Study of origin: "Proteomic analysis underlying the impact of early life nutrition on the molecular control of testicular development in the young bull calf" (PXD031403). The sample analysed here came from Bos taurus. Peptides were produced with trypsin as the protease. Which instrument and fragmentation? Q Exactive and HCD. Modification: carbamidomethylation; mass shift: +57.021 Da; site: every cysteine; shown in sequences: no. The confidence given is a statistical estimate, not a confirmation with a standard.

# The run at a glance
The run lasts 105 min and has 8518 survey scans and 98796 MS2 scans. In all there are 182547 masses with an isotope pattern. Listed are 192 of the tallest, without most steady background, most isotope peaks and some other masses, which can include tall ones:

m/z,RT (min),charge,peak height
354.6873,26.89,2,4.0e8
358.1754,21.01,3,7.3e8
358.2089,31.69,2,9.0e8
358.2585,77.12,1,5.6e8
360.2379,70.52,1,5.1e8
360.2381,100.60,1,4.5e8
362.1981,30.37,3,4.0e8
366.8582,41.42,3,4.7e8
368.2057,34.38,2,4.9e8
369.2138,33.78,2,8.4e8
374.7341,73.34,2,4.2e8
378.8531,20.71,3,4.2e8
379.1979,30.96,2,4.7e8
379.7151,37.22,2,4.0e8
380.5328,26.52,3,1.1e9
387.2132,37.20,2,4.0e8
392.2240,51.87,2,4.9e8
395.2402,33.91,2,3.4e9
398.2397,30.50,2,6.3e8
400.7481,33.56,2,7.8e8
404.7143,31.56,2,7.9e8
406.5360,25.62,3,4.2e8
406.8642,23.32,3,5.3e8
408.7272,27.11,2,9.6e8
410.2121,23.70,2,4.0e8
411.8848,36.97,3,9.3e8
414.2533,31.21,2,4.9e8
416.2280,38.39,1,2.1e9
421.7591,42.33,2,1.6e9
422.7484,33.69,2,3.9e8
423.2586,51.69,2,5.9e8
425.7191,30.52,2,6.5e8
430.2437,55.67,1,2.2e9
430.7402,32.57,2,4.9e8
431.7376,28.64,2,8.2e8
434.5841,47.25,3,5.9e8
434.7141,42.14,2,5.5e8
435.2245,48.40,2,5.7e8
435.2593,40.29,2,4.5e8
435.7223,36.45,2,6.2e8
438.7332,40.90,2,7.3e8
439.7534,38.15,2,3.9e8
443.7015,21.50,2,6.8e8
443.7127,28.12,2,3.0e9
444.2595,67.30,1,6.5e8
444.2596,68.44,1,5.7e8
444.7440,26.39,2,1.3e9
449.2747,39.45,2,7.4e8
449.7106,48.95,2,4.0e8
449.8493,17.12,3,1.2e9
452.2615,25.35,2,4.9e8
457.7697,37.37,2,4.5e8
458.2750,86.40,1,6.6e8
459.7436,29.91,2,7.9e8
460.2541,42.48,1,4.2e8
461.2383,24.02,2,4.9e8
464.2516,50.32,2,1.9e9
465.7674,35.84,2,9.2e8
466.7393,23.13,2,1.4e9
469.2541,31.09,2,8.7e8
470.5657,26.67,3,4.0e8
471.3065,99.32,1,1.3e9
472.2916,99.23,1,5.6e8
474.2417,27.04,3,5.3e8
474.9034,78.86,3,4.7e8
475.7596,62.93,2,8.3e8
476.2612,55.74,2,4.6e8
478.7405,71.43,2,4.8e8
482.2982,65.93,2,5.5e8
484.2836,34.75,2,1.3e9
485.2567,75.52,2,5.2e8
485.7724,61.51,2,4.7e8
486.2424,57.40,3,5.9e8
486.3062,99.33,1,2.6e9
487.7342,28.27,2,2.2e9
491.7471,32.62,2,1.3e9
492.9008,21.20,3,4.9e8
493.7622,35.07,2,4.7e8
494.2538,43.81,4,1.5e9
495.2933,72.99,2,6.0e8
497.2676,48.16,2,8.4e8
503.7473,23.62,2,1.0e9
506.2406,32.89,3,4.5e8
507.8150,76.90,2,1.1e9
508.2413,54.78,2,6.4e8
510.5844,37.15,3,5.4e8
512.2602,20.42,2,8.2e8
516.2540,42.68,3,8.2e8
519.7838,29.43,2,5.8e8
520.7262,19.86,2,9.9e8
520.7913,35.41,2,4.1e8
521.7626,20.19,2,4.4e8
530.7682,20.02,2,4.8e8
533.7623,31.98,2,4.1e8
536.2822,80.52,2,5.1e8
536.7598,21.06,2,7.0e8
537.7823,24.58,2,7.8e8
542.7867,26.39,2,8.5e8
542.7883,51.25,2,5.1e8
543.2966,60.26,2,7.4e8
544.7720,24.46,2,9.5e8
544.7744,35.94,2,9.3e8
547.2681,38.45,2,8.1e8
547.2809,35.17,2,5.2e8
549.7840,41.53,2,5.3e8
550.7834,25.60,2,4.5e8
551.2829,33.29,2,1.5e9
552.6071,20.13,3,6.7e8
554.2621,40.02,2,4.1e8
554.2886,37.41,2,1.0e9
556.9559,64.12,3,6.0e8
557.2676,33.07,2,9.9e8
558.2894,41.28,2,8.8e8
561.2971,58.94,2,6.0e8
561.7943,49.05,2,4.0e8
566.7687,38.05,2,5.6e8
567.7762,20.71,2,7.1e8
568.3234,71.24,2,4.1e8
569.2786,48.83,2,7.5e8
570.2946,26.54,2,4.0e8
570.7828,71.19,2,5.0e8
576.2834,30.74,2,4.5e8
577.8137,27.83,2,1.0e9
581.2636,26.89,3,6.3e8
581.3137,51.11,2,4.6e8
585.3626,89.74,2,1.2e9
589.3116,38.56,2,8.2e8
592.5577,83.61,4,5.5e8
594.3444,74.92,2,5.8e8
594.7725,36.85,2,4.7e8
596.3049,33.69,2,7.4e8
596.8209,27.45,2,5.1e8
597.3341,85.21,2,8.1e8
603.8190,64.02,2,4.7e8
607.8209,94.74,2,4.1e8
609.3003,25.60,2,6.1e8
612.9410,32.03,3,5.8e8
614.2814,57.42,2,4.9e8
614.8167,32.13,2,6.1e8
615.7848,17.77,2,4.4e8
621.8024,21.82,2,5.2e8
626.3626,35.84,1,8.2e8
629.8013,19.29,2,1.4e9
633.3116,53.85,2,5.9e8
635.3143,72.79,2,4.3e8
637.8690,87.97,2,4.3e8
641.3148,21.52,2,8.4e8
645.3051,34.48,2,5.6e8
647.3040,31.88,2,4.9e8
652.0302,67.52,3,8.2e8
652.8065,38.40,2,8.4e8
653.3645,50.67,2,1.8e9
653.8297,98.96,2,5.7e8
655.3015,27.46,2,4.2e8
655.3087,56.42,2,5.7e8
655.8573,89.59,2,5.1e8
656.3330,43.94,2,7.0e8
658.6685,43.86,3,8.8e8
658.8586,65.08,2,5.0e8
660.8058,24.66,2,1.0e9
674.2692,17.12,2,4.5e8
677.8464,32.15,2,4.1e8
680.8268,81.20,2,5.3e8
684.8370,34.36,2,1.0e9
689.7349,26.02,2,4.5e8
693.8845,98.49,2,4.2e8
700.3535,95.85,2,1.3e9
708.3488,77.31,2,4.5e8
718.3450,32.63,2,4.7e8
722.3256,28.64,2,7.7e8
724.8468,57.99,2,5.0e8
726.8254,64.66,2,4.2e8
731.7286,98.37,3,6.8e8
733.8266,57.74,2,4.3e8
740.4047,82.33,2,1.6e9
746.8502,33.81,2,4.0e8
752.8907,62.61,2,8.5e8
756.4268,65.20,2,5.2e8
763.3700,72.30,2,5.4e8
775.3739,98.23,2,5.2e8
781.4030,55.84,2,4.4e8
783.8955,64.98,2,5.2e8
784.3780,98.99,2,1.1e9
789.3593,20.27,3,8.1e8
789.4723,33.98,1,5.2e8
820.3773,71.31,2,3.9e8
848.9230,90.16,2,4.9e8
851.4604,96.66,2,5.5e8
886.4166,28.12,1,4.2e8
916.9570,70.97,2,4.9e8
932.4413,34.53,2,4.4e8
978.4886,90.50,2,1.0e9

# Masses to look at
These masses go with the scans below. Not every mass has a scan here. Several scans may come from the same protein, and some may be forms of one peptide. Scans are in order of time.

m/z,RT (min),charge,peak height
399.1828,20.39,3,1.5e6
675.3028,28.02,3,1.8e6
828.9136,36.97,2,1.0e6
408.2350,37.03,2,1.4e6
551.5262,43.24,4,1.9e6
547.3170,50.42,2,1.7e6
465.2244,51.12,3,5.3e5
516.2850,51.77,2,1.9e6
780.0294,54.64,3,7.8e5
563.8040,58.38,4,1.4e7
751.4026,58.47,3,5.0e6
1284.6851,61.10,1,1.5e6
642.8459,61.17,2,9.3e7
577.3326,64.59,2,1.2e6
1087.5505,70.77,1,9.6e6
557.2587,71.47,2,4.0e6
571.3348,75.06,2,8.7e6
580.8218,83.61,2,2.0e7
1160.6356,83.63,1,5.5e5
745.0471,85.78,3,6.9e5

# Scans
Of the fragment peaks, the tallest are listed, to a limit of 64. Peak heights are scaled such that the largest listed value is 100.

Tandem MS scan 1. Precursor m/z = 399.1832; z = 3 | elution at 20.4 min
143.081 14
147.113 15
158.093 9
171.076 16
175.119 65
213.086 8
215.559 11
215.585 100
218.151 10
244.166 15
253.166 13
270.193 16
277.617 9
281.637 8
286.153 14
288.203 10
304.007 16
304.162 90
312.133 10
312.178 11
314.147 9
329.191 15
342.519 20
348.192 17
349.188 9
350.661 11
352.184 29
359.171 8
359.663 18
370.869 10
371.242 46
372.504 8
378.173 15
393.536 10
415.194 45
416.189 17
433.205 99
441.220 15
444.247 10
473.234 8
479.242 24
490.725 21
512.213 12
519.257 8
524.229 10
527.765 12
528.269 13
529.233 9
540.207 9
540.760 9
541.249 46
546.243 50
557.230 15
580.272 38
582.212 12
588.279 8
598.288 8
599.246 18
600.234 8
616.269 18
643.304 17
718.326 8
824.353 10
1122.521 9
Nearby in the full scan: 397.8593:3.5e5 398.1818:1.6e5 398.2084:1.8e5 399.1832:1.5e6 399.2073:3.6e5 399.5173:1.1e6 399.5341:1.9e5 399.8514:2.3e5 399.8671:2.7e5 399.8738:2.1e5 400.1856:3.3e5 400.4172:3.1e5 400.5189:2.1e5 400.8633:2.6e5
Suggested sequence: NTRDEFEER
How sure: very strong, 99%
Also possible: none found
Explained peaks: 433.205 y3 | 304.162 y2 | 175.119 y1 | 541.249 y8++ | 415.194 y3-H2O | 580.272 y4 | 490.725 y7++ | 599.246 b5-NH3 | 616.269 b5 | 286.153 y2-H2O | 158.093 y1-NH3 | 281.637 y4-H2O++

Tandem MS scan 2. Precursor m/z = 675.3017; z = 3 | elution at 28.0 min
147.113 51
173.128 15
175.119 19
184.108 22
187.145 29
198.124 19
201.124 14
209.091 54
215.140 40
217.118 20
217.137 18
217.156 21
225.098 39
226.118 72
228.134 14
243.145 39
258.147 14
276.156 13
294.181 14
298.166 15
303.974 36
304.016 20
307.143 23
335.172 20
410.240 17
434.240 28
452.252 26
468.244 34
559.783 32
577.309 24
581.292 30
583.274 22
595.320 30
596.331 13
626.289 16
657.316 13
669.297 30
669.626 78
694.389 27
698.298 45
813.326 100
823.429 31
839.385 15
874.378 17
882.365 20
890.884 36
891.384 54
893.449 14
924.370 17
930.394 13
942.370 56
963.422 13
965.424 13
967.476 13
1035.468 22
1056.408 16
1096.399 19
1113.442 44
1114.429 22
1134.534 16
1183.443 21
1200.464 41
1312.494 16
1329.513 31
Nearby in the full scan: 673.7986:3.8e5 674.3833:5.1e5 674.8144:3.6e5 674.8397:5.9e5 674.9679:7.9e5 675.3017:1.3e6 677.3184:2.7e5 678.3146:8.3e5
Suggested sequence: NKPGPTVESGNEDDDSSFK at M+1
How sure: very strong, 99%
Also possible: none found
Explained peaks: 813.326 y7 | 669.626 parent-NH3+++ isotope | 226.118 b2-NH3 | 942.370 y8 | 891.384 y17++ isotope | 147.113 y1 | 698.298 y6 | 1113.442 y10 | 1200.464 y11 | 243.145 b2 | 890.884 y17++ | 468.244 y4 | 1329.513 y12 | 823.429 b8 | 595.320 b6 | 669.297 parent-NH3+++ | 581.292 internal PGPTVE | 694.389 b7 | 452.252 internal PGPTV | 577.309 b6-H2O | 583.274 y5 | 1183.443 y11-NH3 | 882.365 y17-NH3++ | 1096.399 y10-NH3 | 924.370 y8-H2O | 1312.494 y12-NH3 | 1056.408 y9 | 298.166 b6++ | 173.128 internal TV-CO | 294.181 y2 | 201.124 internal TV | 930.394 b18-NH3++ | 967.476 b10

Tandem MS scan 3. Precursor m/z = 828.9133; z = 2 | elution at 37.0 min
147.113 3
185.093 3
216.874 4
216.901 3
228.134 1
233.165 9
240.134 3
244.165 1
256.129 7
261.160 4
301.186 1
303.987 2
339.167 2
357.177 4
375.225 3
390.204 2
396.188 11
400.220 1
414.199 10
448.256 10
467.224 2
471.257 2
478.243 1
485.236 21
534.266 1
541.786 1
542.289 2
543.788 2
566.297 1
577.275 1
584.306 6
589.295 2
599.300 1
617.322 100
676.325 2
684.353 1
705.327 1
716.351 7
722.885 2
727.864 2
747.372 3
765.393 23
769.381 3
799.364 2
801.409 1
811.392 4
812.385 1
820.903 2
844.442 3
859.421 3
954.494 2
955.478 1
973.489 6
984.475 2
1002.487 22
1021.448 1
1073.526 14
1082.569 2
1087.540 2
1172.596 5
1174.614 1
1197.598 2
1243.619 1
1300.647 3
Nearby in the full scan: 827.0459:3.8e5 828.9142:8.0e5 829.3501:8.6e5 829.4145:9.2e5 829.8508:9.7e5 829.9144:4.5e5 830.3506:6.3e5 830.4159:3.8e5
Suggested sequence: [Acetyl]-AAATGAVAPSAASGQAEGK
How sure: very strong, 99%
Also possible: none found
Explained peaks: 1002.487 y11 | 485.236 b6 | 1073.526 y12 | 396.188 b5-H2O | 414.199 b5 | 256.129 b3 | 584.306 b7 | 1172.596 y13 | 357.177 b4 | 1300.647 y15 | 185.093 b2 | 147.113 y1 | 747.372 y8 | 676.325 y7 | 339.167 b4-H2O | 467.224 b6-H2O | 727.864 y17-H2O++ | 984.475 y11-H2O | 589.295 y6 | 566.297 b7-H2O | 228.134 a3 | 1243.619 y14

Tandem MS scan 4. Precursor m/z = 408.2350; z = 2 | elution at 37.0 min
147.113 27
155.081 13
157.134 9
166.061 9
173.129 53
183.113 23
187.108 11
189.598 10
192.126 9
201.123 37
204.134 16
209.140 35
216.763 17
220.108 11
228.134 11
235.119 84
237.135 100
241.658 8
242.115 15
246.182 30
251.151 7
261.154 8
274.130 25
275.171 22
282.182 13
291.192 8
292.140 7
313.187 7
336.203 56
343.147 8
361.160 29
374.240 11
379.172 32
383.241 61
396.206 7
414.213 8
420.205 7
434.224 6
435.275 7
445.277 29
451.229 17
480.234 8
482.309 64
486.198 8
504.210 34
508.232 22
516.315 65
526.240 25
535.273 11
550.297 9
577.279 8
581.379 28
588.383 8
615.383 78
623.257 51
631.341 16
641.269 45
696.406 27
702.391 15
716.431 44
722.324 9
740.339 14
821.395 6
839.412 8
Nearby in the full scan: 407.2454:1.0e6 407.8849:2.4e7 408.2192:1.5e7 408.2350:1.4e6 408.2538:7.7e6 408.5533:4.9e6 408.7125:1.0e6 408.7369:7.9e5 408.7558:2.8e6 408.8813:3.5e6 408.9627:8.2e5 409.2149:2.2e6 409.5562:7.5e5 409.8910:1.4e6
Suggested sequence: LADLQAGK
How sure: strong, 85%
Also possible: none found
Explained peaks: 516.315 y5 | 147.113 y1 | 275.171 y3 | 204.134 y2 | 631.341 y6 | 187.108 y2-NH3 | 157.134 a2

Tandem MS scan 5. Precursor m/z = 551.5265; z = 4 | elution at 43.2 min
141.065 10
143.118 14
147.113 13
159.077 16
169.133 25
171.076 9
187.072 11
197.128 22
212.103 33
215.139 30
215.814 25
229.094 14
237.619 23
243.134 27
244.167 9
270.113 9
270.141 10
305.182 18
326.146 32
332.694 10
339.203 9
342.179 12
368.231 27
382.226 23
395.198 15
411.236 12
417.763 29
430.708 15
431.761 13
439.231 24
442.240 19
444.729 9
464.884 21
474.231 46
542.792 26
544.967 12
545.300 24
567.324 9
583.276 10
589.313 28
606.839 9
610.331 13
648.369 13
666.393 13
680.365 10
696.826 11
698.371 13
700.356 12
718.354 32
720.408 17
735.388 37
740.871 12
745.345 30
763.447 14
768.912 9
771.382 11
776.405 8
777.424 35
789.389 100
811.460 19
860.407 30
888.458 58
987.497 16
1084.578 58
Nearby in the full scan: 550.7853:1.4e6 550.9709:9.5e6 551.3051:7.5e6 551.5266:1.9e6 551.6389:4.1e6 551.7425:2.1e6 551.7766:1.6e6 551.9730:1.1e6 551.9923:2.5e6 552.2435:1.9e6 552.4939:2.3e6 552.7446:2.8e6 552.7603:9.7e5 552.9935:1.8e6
Suggested sequence: KPEELTIPGDAGGPCAPHTQK
How sure: weak, 60%
Also possible: none found
Explained peaks: 464.884 y14+++ | 811.460 b7 | 698.371 b6 | 610.331 y5 | 147.113 y1 | 696.826 y14++ | 680.365 b6-H2O

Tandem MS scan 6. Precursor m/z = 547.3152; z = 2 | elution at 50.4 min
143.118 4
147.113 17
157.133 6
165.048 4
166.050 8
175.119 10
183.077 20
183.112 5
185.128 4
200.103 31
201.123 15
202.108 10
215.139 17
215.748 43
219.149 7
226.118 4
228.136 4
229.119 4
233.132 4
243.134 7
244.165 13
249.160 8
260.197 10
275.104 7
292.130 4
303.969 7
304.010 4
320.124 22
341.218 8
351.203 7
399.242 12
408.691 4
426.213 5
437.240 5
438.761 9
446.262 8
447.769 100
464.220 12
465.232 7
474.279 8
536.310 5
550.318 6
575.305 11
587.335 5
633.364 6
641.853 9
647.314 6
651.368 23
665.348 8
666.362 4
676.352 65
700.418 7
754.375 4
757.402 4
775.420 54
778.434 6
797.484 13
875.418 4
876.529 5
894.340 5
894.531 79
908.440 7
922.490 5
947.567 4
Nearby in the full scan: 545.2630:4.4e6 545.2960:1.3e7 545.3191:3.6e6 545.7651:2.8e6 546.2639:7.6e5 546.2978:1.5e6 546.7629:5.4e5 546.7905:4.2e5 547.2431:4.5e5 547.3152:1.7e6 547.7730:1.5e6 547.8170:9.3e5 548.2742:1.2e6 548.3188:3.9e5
Suggested sequence: AQPPLELTPK
How sure: very strong, 99%
Also possible: none found
Explained peaks: 447.769 y8++ | 894.531 y8 | 200.103 b2 | 651.368 internal PPLELT | 183.077 b2-NH3 | 147.113 y1 | 797.484 y7 | 244.165 y2 | 399.242 y7++ | 438.761 y8-H2O++ | 700.418 y6 | 587.335 y5 | 437.240 internal PPLE
Likely also present: DGFVTEGELK (2+), giving 260.197 y2 | 320.124 b3 | 446.262 y4 | 575.305 y5 | 676.352 y6 | 775.420 y7 | 922.490 y8

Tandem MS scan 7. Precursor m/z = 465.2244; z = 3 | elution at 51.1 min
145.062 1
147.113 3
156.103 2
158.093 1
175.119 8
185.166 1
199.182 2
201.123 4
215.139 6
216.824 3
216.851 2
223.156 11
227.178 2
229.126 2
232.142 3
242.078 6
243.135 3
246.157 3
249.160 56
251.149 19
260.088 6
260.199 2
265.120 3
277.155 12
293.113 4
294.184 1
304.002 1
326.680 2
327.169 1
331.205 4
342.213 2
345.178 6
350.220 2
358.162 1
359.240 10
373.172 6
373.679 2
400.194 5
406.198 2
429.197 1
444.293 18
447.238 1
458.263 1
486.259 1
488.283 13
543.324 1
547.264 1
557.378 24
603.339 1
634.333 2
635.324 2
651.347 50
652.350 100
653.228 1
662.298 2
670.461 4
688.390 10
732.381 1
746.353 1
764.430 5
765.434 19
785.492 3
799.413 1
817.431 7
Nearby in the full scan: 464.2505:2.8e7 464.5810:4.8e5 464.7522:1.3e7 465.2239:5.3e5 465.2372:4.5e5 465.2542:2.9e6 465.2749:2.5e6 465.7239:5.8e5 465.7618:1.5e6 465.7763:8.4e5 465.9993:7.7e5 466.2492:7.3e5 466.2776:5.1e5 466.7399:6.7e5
Suggested sequence: RQDFDEDDILK
How sure: strong, 90%
Also possible: none found
Explained peaks: 400.194 b3 | 147.113 y1 | 260.199 y2 | 662.298 b5 | 732.381 y6 | 603.339 y5 | 547.264 b4
Likely also present: GSDIIIVGR (2+), giving 145.062 b2 | 175.119 y1 | 232.142 y2 | 260.088 b3 | 373.172 b4 | 444.293 y4 | 486.259 b5 | 557.378 y5 | 670.461 y6 | 785.492 y7

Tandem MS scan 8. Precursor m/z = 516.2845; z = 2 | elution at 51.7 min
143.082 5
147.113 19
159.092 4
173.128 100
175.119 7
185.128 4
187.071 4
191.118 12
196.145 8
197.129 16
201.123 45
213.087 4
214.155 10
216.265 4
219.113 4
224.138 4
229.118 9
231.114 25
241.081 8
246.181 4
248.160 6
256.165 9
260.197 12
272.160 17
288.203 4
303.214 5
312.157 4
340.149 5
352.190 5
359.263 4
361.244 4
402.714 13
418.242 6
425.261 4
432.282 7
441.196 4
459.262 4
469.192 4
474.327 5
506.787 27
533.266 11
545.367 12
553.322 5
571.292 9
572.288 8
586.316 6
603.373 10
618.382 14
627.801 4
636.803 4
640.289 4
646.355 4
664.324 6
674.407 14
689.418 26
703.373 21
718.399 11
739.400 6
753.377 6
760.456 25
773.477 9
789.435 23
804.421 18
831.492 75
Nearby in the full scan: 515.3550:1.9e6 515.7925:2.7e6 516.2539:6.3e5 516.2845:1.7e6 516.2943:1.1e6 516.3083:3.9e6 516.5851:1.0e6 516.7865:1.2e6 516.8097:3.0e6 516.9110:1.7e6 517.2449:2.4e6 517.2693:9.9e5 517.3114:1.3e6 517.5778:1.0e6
Suggested sequence: EEVELALTK
How sure: strong, 90%
Also possible: none found
Explained peaks: 147.113 y1 | 674.407 y6 | 545.367 y5 | 773.477 y7 | 241.081 b2-H2O | 432.282 y4 | 248.160 y2 | 340.149 b3-H2O | 361.244 y3 | 469.192 b4-H2O
Likely also present: QLADETLLK (2+), giving 260.197 y2 | 474.327 y4 | 603.373 y5 | 718.399 y6 | 789.435 y7

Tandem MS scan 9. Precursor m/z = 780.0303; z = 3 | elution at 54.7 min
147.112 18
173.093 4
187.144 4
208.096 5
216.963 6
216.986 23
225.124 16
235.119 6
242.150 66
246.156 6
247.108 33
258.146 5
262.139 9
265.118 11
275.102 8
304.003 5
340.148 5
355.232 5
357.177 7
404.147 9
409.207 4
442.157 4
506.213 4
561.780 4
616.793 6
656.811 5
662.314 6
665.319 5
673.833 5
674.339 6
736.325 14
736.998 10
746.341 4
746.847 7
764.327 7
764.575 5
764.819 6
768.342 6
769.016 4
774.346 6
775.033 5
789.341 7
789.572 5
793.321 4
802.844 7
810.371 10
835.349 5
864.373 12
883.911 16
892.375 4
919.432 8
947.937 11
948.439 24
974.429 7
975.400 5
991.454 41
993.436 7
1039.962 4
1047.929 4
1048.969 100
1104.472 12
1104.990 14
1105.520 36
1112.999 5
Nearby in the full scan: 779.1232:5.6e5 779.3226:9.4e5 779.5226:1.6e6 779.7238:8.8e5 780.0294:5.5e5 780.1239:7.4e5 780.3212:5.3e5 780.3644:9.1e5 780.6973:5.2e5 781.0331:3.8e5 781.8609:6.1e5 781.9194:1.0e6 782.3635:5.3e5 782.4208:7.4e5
Suggested sequence: LQDSGAFQCVARDEVTGEEAR
How sure: very strong, 99%
Also possible: none found
Explained peaks: 1048.969 y19++ | 242.150 b2 | 991.454 y18++ | 948.439 y17++ isotope | 883.911 y15++ | 225.124 b2-NH3 | 1104.472 y20-NH3++ | 947.937 y17++ | 810.371 y14++ | 919.432 y16++ | 357.177 b3 | 662.314 y6 | 774.346 parent-NH3+++ | 616.793 y11++ | 246.156 y2 | 340.148 b3-NH3 | 258.146 internal VTG | 1112.999 y20++ | 746.341 y13++ | 1039.962 y19-H2O++

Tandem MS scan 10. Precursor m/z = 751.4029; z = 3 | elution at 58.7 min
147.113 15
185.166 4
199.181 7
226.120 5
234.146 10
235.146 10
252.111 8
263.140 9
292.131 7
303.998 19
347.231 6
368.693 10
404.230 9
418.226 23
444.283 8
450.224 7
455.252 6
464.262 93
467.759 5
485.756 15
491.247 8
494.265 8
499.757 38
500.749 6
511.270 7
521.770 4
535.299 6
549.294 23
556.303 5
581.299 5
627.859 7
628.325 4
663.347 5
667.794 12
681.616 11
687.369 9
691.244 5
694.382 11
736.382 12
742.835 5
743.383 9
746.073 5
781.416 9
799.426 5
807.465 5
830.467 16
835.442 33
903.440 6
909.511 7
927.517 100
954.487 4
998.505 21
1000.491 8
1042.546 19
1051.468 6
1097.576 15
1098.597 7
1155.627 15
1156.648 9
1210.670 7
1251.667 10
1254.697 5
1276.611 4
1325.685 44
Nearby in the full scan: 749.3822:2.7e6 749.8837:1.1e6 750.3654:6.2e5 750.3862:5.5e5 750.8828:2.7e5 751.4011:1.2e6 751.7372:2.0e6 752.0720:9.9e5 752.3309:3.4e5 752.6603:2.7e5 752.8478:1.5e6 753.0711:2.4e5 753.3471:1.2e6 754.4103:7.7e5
Suggested sequence: GPAREPQVYVLDPPKEELSK
How sure: very strong, 99%
Also possible: none found
Explained peaks: 927.517 y8 | 464.262 y8++ | 1325.685 b12 | 499.757 b9++ | 835.442 b8 | 549.294 b10++ | 418.226 b8++ | 998.505 b9 | 1042.546 y9 | 830.467 y7 | 1097.576 b10 | 1155.627 y10 | 147.113 y1 | 736.382 b7 | 694.382 internal PPKEEL | 235.146 internal VY-CO | 368.693 b7++ | 234.146 y2 | 263.140 internal VY | 491.247 b9-NH3++ | 627.859 y11++ | 1210.670 b11 | 511.270 b5 | 909.511 y8-H2O | 455.252 y8-H2O++ | 347.231 y3 | 581.299 internal PPKEE | 663.347 b12++ | 1254.697 y11 | 226.120 b3 | 521.770 y9++

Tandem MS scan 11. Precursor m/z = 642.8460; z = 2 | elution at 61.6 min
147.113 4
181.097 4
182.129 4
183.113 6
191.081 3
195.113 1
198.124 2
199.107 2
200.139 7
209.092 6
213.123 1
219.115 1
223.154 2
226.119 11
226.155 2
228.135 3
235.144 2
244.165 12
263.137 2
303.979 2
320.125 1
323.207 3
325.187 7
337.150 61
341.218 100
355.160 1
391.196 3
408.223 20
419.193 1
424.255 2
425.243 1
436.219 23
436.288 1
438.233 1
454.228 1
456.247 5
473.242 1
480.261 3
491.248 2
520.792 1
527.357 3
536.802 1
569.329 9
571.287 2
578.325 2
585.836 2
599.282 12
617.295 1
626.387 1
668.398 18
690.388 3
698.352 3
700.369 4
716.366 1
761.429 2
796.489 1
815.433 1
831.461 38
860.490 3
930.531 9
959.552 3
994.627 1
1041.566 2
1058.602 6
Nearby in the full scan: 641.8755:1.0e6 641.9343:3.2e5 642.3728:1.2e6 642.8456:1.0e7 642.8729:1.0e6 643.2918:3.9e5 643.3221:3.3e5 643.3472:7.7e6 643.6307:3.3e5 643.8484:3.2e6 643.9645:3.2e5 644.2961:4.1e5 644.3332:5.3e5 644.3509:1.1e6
Suggested sequence: EPQVYVLDPPK
How sure: very strong, 99%
Also possible: none found
Explained peaks: 341.218 y3 | 337.150 b3-H2O | 831.461 y7 | 436.219 b4-H2O | 668.398 y6 | 244.165 y2 | 599.282 b5-H2O | 226.119 internal PQ | 930.531 y8 | 569.329 y5 | 200.139 internal QV-CO | 325.187 internal PQV | 1058.602 y9 | 209.092 b2-H2O | 456.247 y4 | 147.113 y1 | 323.207 y3-H2O | 698.352 b6-H2O | 228.135 internal QV | 391.196 internal QVY | 491.248 internal YVLD | 263.137 internal VY | 199.107 a2 | 235.144 internal VY-CO | 1041.566 y9-NH3 | 198.124 internal PQ-CO | 226.155 y2-H2O | 578.325 y10++ | 520.792 y9-H2O++ | 355.160 b3 | 195.113 internal PP | 438.233 y4-H2O | 425.243 internal VLDP | 454.228 b4 | 716.366 b6 | 617.295 b5

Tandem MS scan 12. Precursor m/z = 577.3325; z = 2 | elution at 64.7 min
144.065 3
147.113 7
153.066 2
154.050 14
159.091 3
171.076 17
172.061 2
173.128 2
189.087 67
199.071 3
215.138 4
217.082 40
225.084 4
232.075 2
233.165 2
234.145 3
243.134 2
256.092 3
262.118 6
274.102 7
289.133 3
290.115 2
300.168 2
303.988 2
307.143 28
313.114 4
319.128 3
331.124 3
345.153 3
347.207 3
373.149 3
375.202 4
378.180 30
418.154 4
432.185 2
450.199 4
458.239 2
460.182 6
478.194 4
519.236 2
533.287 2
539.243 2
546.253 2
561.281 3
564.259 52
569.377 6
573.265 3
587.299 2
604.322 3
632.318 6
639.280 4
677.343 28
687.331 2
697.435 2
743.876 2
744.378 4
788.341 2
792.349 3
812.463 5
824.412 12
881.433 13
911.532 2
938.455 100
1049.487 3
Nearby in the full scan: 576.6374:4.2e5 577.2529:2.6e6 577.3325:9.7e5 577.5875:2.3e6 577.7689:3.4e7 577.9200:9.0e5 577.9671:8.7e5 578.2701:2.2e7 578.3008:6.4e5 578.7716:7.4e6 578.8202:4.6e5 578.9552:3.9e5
Suggested sequence: ELVDQPLALR
How sure: strong, 90%
Also possible: none found
Explained peaks: 569.377 y5 | 812.463 y7 | 215.138 a2 | 697.435 y6 | 911.532 y8 | 243.134 b2
Likely also present: SEGGFIWACK (2+), giving 147.113 y1 | 217.082 b2 | 274.102 b3 | 307.143 y2 | 331.124 b4 | 378.180 y3 | 478.194 b5 | 564.259 y4 | 677.343 y5 | 824.412 y6 | 881.433 y7 | 938.455 y8

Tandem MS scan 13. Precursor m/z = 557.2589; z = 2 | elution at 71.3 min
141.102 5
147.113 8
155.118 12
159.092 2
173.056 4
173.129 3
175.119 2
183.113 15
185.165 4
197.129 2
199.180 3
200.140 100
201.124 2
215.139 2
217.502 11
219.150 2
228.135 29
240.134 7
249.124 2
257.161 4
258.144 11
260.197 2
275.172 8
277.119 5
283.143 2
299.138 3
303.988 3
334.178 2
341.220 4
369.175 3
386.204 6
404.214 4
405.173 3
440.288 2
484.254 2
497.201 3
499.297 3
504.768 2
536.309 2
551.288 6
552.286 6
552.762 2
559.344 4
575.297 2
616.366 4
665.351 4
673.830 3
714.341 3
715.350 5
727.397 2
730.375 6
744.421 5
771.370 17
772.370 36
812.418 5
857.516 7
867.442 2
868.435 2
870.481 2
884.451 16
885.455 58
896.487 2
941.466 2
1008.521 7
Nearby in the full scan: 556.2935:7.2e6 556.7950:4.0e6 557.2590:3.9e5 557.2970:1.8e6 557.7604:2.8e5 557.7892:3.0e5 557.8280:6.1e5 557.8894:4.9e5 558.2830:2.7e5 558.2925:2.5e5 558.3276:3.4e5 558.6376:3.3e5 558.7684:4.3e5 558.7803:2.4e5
Suggested sequence: GDEFEFLEK
How sure: strong, 90%
Also possible: none found
Explained peaks: 258.144 y2-H2O | 147.113 y1 | 812.418 y6 | 665.351 y5 | 173.056 b2 | 536.309 y4 | 941.466 y7
Likely also present: NIIGYFEQK (2+), giving 228.135 b2 | 275.172 y2 | 341.220 b3 | 404.214 y3 | 771.370 y6 | 884.451 y7

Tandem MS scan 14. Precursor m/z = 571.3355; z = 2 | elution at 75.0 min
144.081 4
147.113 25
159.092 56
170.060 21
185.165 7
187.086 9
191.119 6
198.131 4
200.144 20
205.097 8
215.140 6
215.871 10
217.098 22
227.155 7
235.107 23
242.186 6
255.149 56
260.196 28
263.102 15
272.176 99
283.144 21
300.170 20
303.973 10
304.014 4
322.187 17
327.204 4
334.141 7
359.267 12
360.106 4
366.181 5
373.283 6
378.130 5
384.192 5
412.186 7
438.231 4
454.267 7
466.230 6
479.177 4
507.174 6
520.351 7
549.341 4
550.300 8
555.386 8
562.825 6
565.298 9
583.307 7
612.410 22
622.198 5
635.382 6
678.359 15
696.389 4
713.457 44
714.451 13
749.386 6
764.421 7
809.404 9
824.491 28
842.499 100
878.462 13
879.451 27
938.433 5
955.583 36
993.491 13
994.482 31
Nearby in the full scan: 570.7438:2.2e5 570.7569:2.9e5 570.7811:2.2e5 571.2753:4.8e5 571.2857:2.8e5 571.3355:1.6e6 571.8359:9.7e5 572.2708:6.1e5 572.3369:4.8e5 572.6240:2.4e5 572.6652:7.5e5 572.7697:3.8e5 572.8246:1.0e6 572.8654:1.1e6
Suggested sequence: WLETGPVVLK
How sure: very strong, 99%
Also possible: none found
Explained peaks: 842.499 y8 | 272.176 a2 | 159.092 W immonium | 713.457 y7 | 955.583 y9 | 824.491 y8-H2O | 260.196 y2 | 147.113 y1 | 612.410 y6 | 300.170 b2 | 359.267 y3 | 555.386 y5 | 242.186 y2-H2O | 562.825 parent-NH3++
Likely also present: FDDENFILK (2+), giving 263.102 b2 | 373.283 y3 | 378.130 b3 | 507.174 b4 | 520.351 y4 | 878.462 y7 | 993.491 y8

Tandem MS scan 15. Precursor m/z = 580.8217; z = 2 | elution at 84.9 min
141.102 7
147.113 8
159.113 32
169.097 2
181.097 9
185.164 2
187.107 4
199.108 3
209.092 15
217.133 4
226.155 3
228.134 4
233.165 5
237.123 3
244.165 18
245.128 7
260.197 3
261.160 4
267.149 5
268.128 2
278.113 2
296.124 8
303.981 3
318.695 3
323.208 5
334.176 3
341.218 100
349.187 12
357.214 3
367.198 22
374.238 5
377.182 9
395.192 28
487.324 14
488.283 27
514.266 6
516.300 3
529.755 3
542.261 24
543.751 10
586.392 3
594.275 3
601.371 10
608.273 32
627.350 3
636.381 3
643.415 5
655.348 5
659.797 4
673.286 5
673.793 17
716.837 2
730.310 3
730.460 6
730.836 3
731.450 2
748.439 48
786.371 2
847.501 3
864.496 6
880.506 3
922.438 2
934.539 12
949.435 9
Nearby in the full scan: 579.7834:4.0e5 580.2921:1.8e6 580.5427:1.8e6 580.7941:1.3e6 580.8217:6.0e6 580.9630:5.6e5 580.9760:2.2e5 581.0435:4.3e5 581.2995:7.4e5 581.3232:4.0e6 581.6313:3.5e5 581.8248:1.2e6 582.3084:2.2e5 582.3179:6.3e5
Suggested sequence: EPSVFIFPPK
How sure: very strong, 99%
Also possible: none found
Explained peaks: 341.218 y3 | 748.439 y6 | 159.113 internal SV-CO | 395.192 b4-H2O | 488.283 y4 | 542.261 b5-H2O | 244.165 y2 | 209.092 b2-H2O | 934.539 y8 | 601.371 y5 | 147.113 y1 | 296.124 b3-H2O | 245.128 internal FP | 323.208 y3-H2O | 655.348 b6-H2O | 233.165 internal FI-CO | 217.133 internal FP-CO | 261.160 internal FI | 187.107 internal SV | 199.108 a2 | 847.501 y7 | 516.300 y9++ | 334.176 internal SVF | 226.155 y2-H2O | 169.097 internal SV-H2O

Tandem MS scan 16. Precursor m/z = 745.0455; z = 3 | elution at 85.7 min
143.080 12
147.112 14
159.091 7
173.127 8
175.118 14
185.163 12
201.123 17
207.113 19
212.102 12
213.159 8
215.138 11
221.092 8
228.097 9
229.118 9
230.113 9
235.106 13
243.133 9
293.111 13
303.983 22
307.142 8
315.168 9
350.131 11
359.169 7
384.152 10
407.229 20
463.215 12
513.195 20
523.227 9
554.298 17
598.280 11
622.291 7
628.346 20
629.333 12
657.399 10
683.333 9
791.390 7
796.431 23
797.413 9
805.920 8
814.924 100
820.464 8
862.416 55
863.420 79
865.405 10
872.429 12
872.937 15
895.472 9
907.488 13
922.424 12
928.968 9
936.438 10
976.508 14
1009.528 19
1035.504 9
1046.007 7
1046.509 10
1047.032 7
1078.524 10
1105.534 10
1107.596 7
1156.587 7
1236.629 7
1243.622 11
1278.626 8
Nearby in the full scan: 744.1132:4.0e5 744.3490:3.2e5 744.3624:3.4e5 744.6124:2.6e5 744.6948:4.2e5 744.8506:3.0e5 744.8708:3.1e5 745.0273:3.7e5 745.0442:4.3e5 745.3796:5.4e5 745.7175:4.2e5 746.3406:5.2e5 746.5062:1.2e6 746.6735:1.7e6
Suggested sequence: AASFLDPGTHESLSYGQLLAR
How sure: very strong, 99%
Also possible: none found
Explained peaks: 814.924 y15++ | 863.420 y16-H2O++ | 554.298 y10++ | 872.937 y16++ isotope | 175.118 y1 | 907.488 y8 | 143.080 b2 | 212.102 b3-H2O | 463.215 internal SFLD | 872.429 y16++ | 598.280 b12-H2O++ | 1046.509 y19++ isotope | 657.399 y6 | 928.968 y17++ | 230.113 b3 | 820.464 y7 | 805.920 y15-H2O++ | 1236.629 y11 | 359.169 b4-H2O | 1107.596 y10 | 1046.007 y19++

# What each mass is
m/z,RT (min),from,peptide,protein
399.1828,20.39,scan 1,NTRDEFEER,EIF5B
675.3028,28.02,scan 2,NKPGPTVESGNEDDDSSFK at M+1,EIF5B
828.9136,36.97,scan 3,[Acetyl]-AAATGAVAPSAASGQAEGK,SLTM
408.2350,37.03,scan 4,LADLQAGK,PTK7
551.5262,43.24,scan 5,KPEELTIPGDAGGPCAPHTQK (uncertain),"TRIM25, if the peptide is right"
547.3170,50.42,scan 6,AQPPLELTPK,ASAP1
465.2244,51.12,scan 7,RQDFDEDDILK,EIF5B
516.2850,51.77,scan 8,EEVELALTK,TRIM25
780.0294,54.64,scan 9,LQDSGAFQCVARDEVTGEEAR,PTK7
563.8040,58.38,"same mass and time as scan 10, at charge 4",GPAREPQVYVLDPPKEELSK,Ig-like domain-containing protein (A0AAA9T0J6)
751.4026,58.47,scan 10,GPAREPQVYVLDPPKEELSK,Ig-like domain-containing protein (A0AAA9T0J6)
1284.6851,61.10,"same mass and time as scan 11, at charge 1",EPQVYVLDPPK,Ig-like domain-containing protein (A0AAA9T0J6)
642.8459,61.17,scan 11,EPQVYVLDPPK,Ig-like domain-containing protein (A0AAA9T0J6)
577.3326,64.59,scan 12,ELVDQPLALR,EPPK1
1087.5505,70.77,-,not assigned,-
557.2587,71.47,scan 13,GDEFEFLEK,TRIM25
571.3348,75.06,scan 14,WLETGPVVLK,PTK7
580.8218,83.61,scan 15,EPSVFIFPPK,Ig-like domain-containing protein (A0AAA9T0J6)
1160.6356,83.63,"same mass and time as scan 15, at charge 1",EPSVFIFPPK,Ig-like domain-containing protein (A0AAA9T0J6)
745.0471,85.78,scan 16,AASFLDPGTHESLSYGQLLAR,EPPK1

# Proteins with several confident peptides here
- Scans 1, 2 and 7: 3 peptides of Eukaryotic translation initiation factor 5B (EIF5B, F1N6Y7). These scans cover residues 50-60, 207-225 and 781-789 of its 1223 residues.
- Scans 4, 9 and 14: 3 peptides of Inactive tyrosine-protein kinase 7 (PTK7, A0AAA9SE56). These scans cover residues 99-119, 129-138 and 1022-1029 of its 1076 residues.
- Scans 8 and 13: 2 peptides of E3 ubiquitin/ISG15 ligase TRIM25 (TRIM25, A6QLA8). These scans cover residues 294-311 of its 631 residues. Scan 5 may belong here too.
- Scans 10, 11 and 15: 3 peptides of Ig-like domain-containing protein (A0AAA9T0J6). These scans cover residues 82-91 and 186-205 of its 364 residues.
- Scans 12 and 16: 2 peptides of Epiplakin 1 (EPPK1, A0A3Q1LMV9). These scans cover residues 383-392 and 434-454 of its 3449 residues.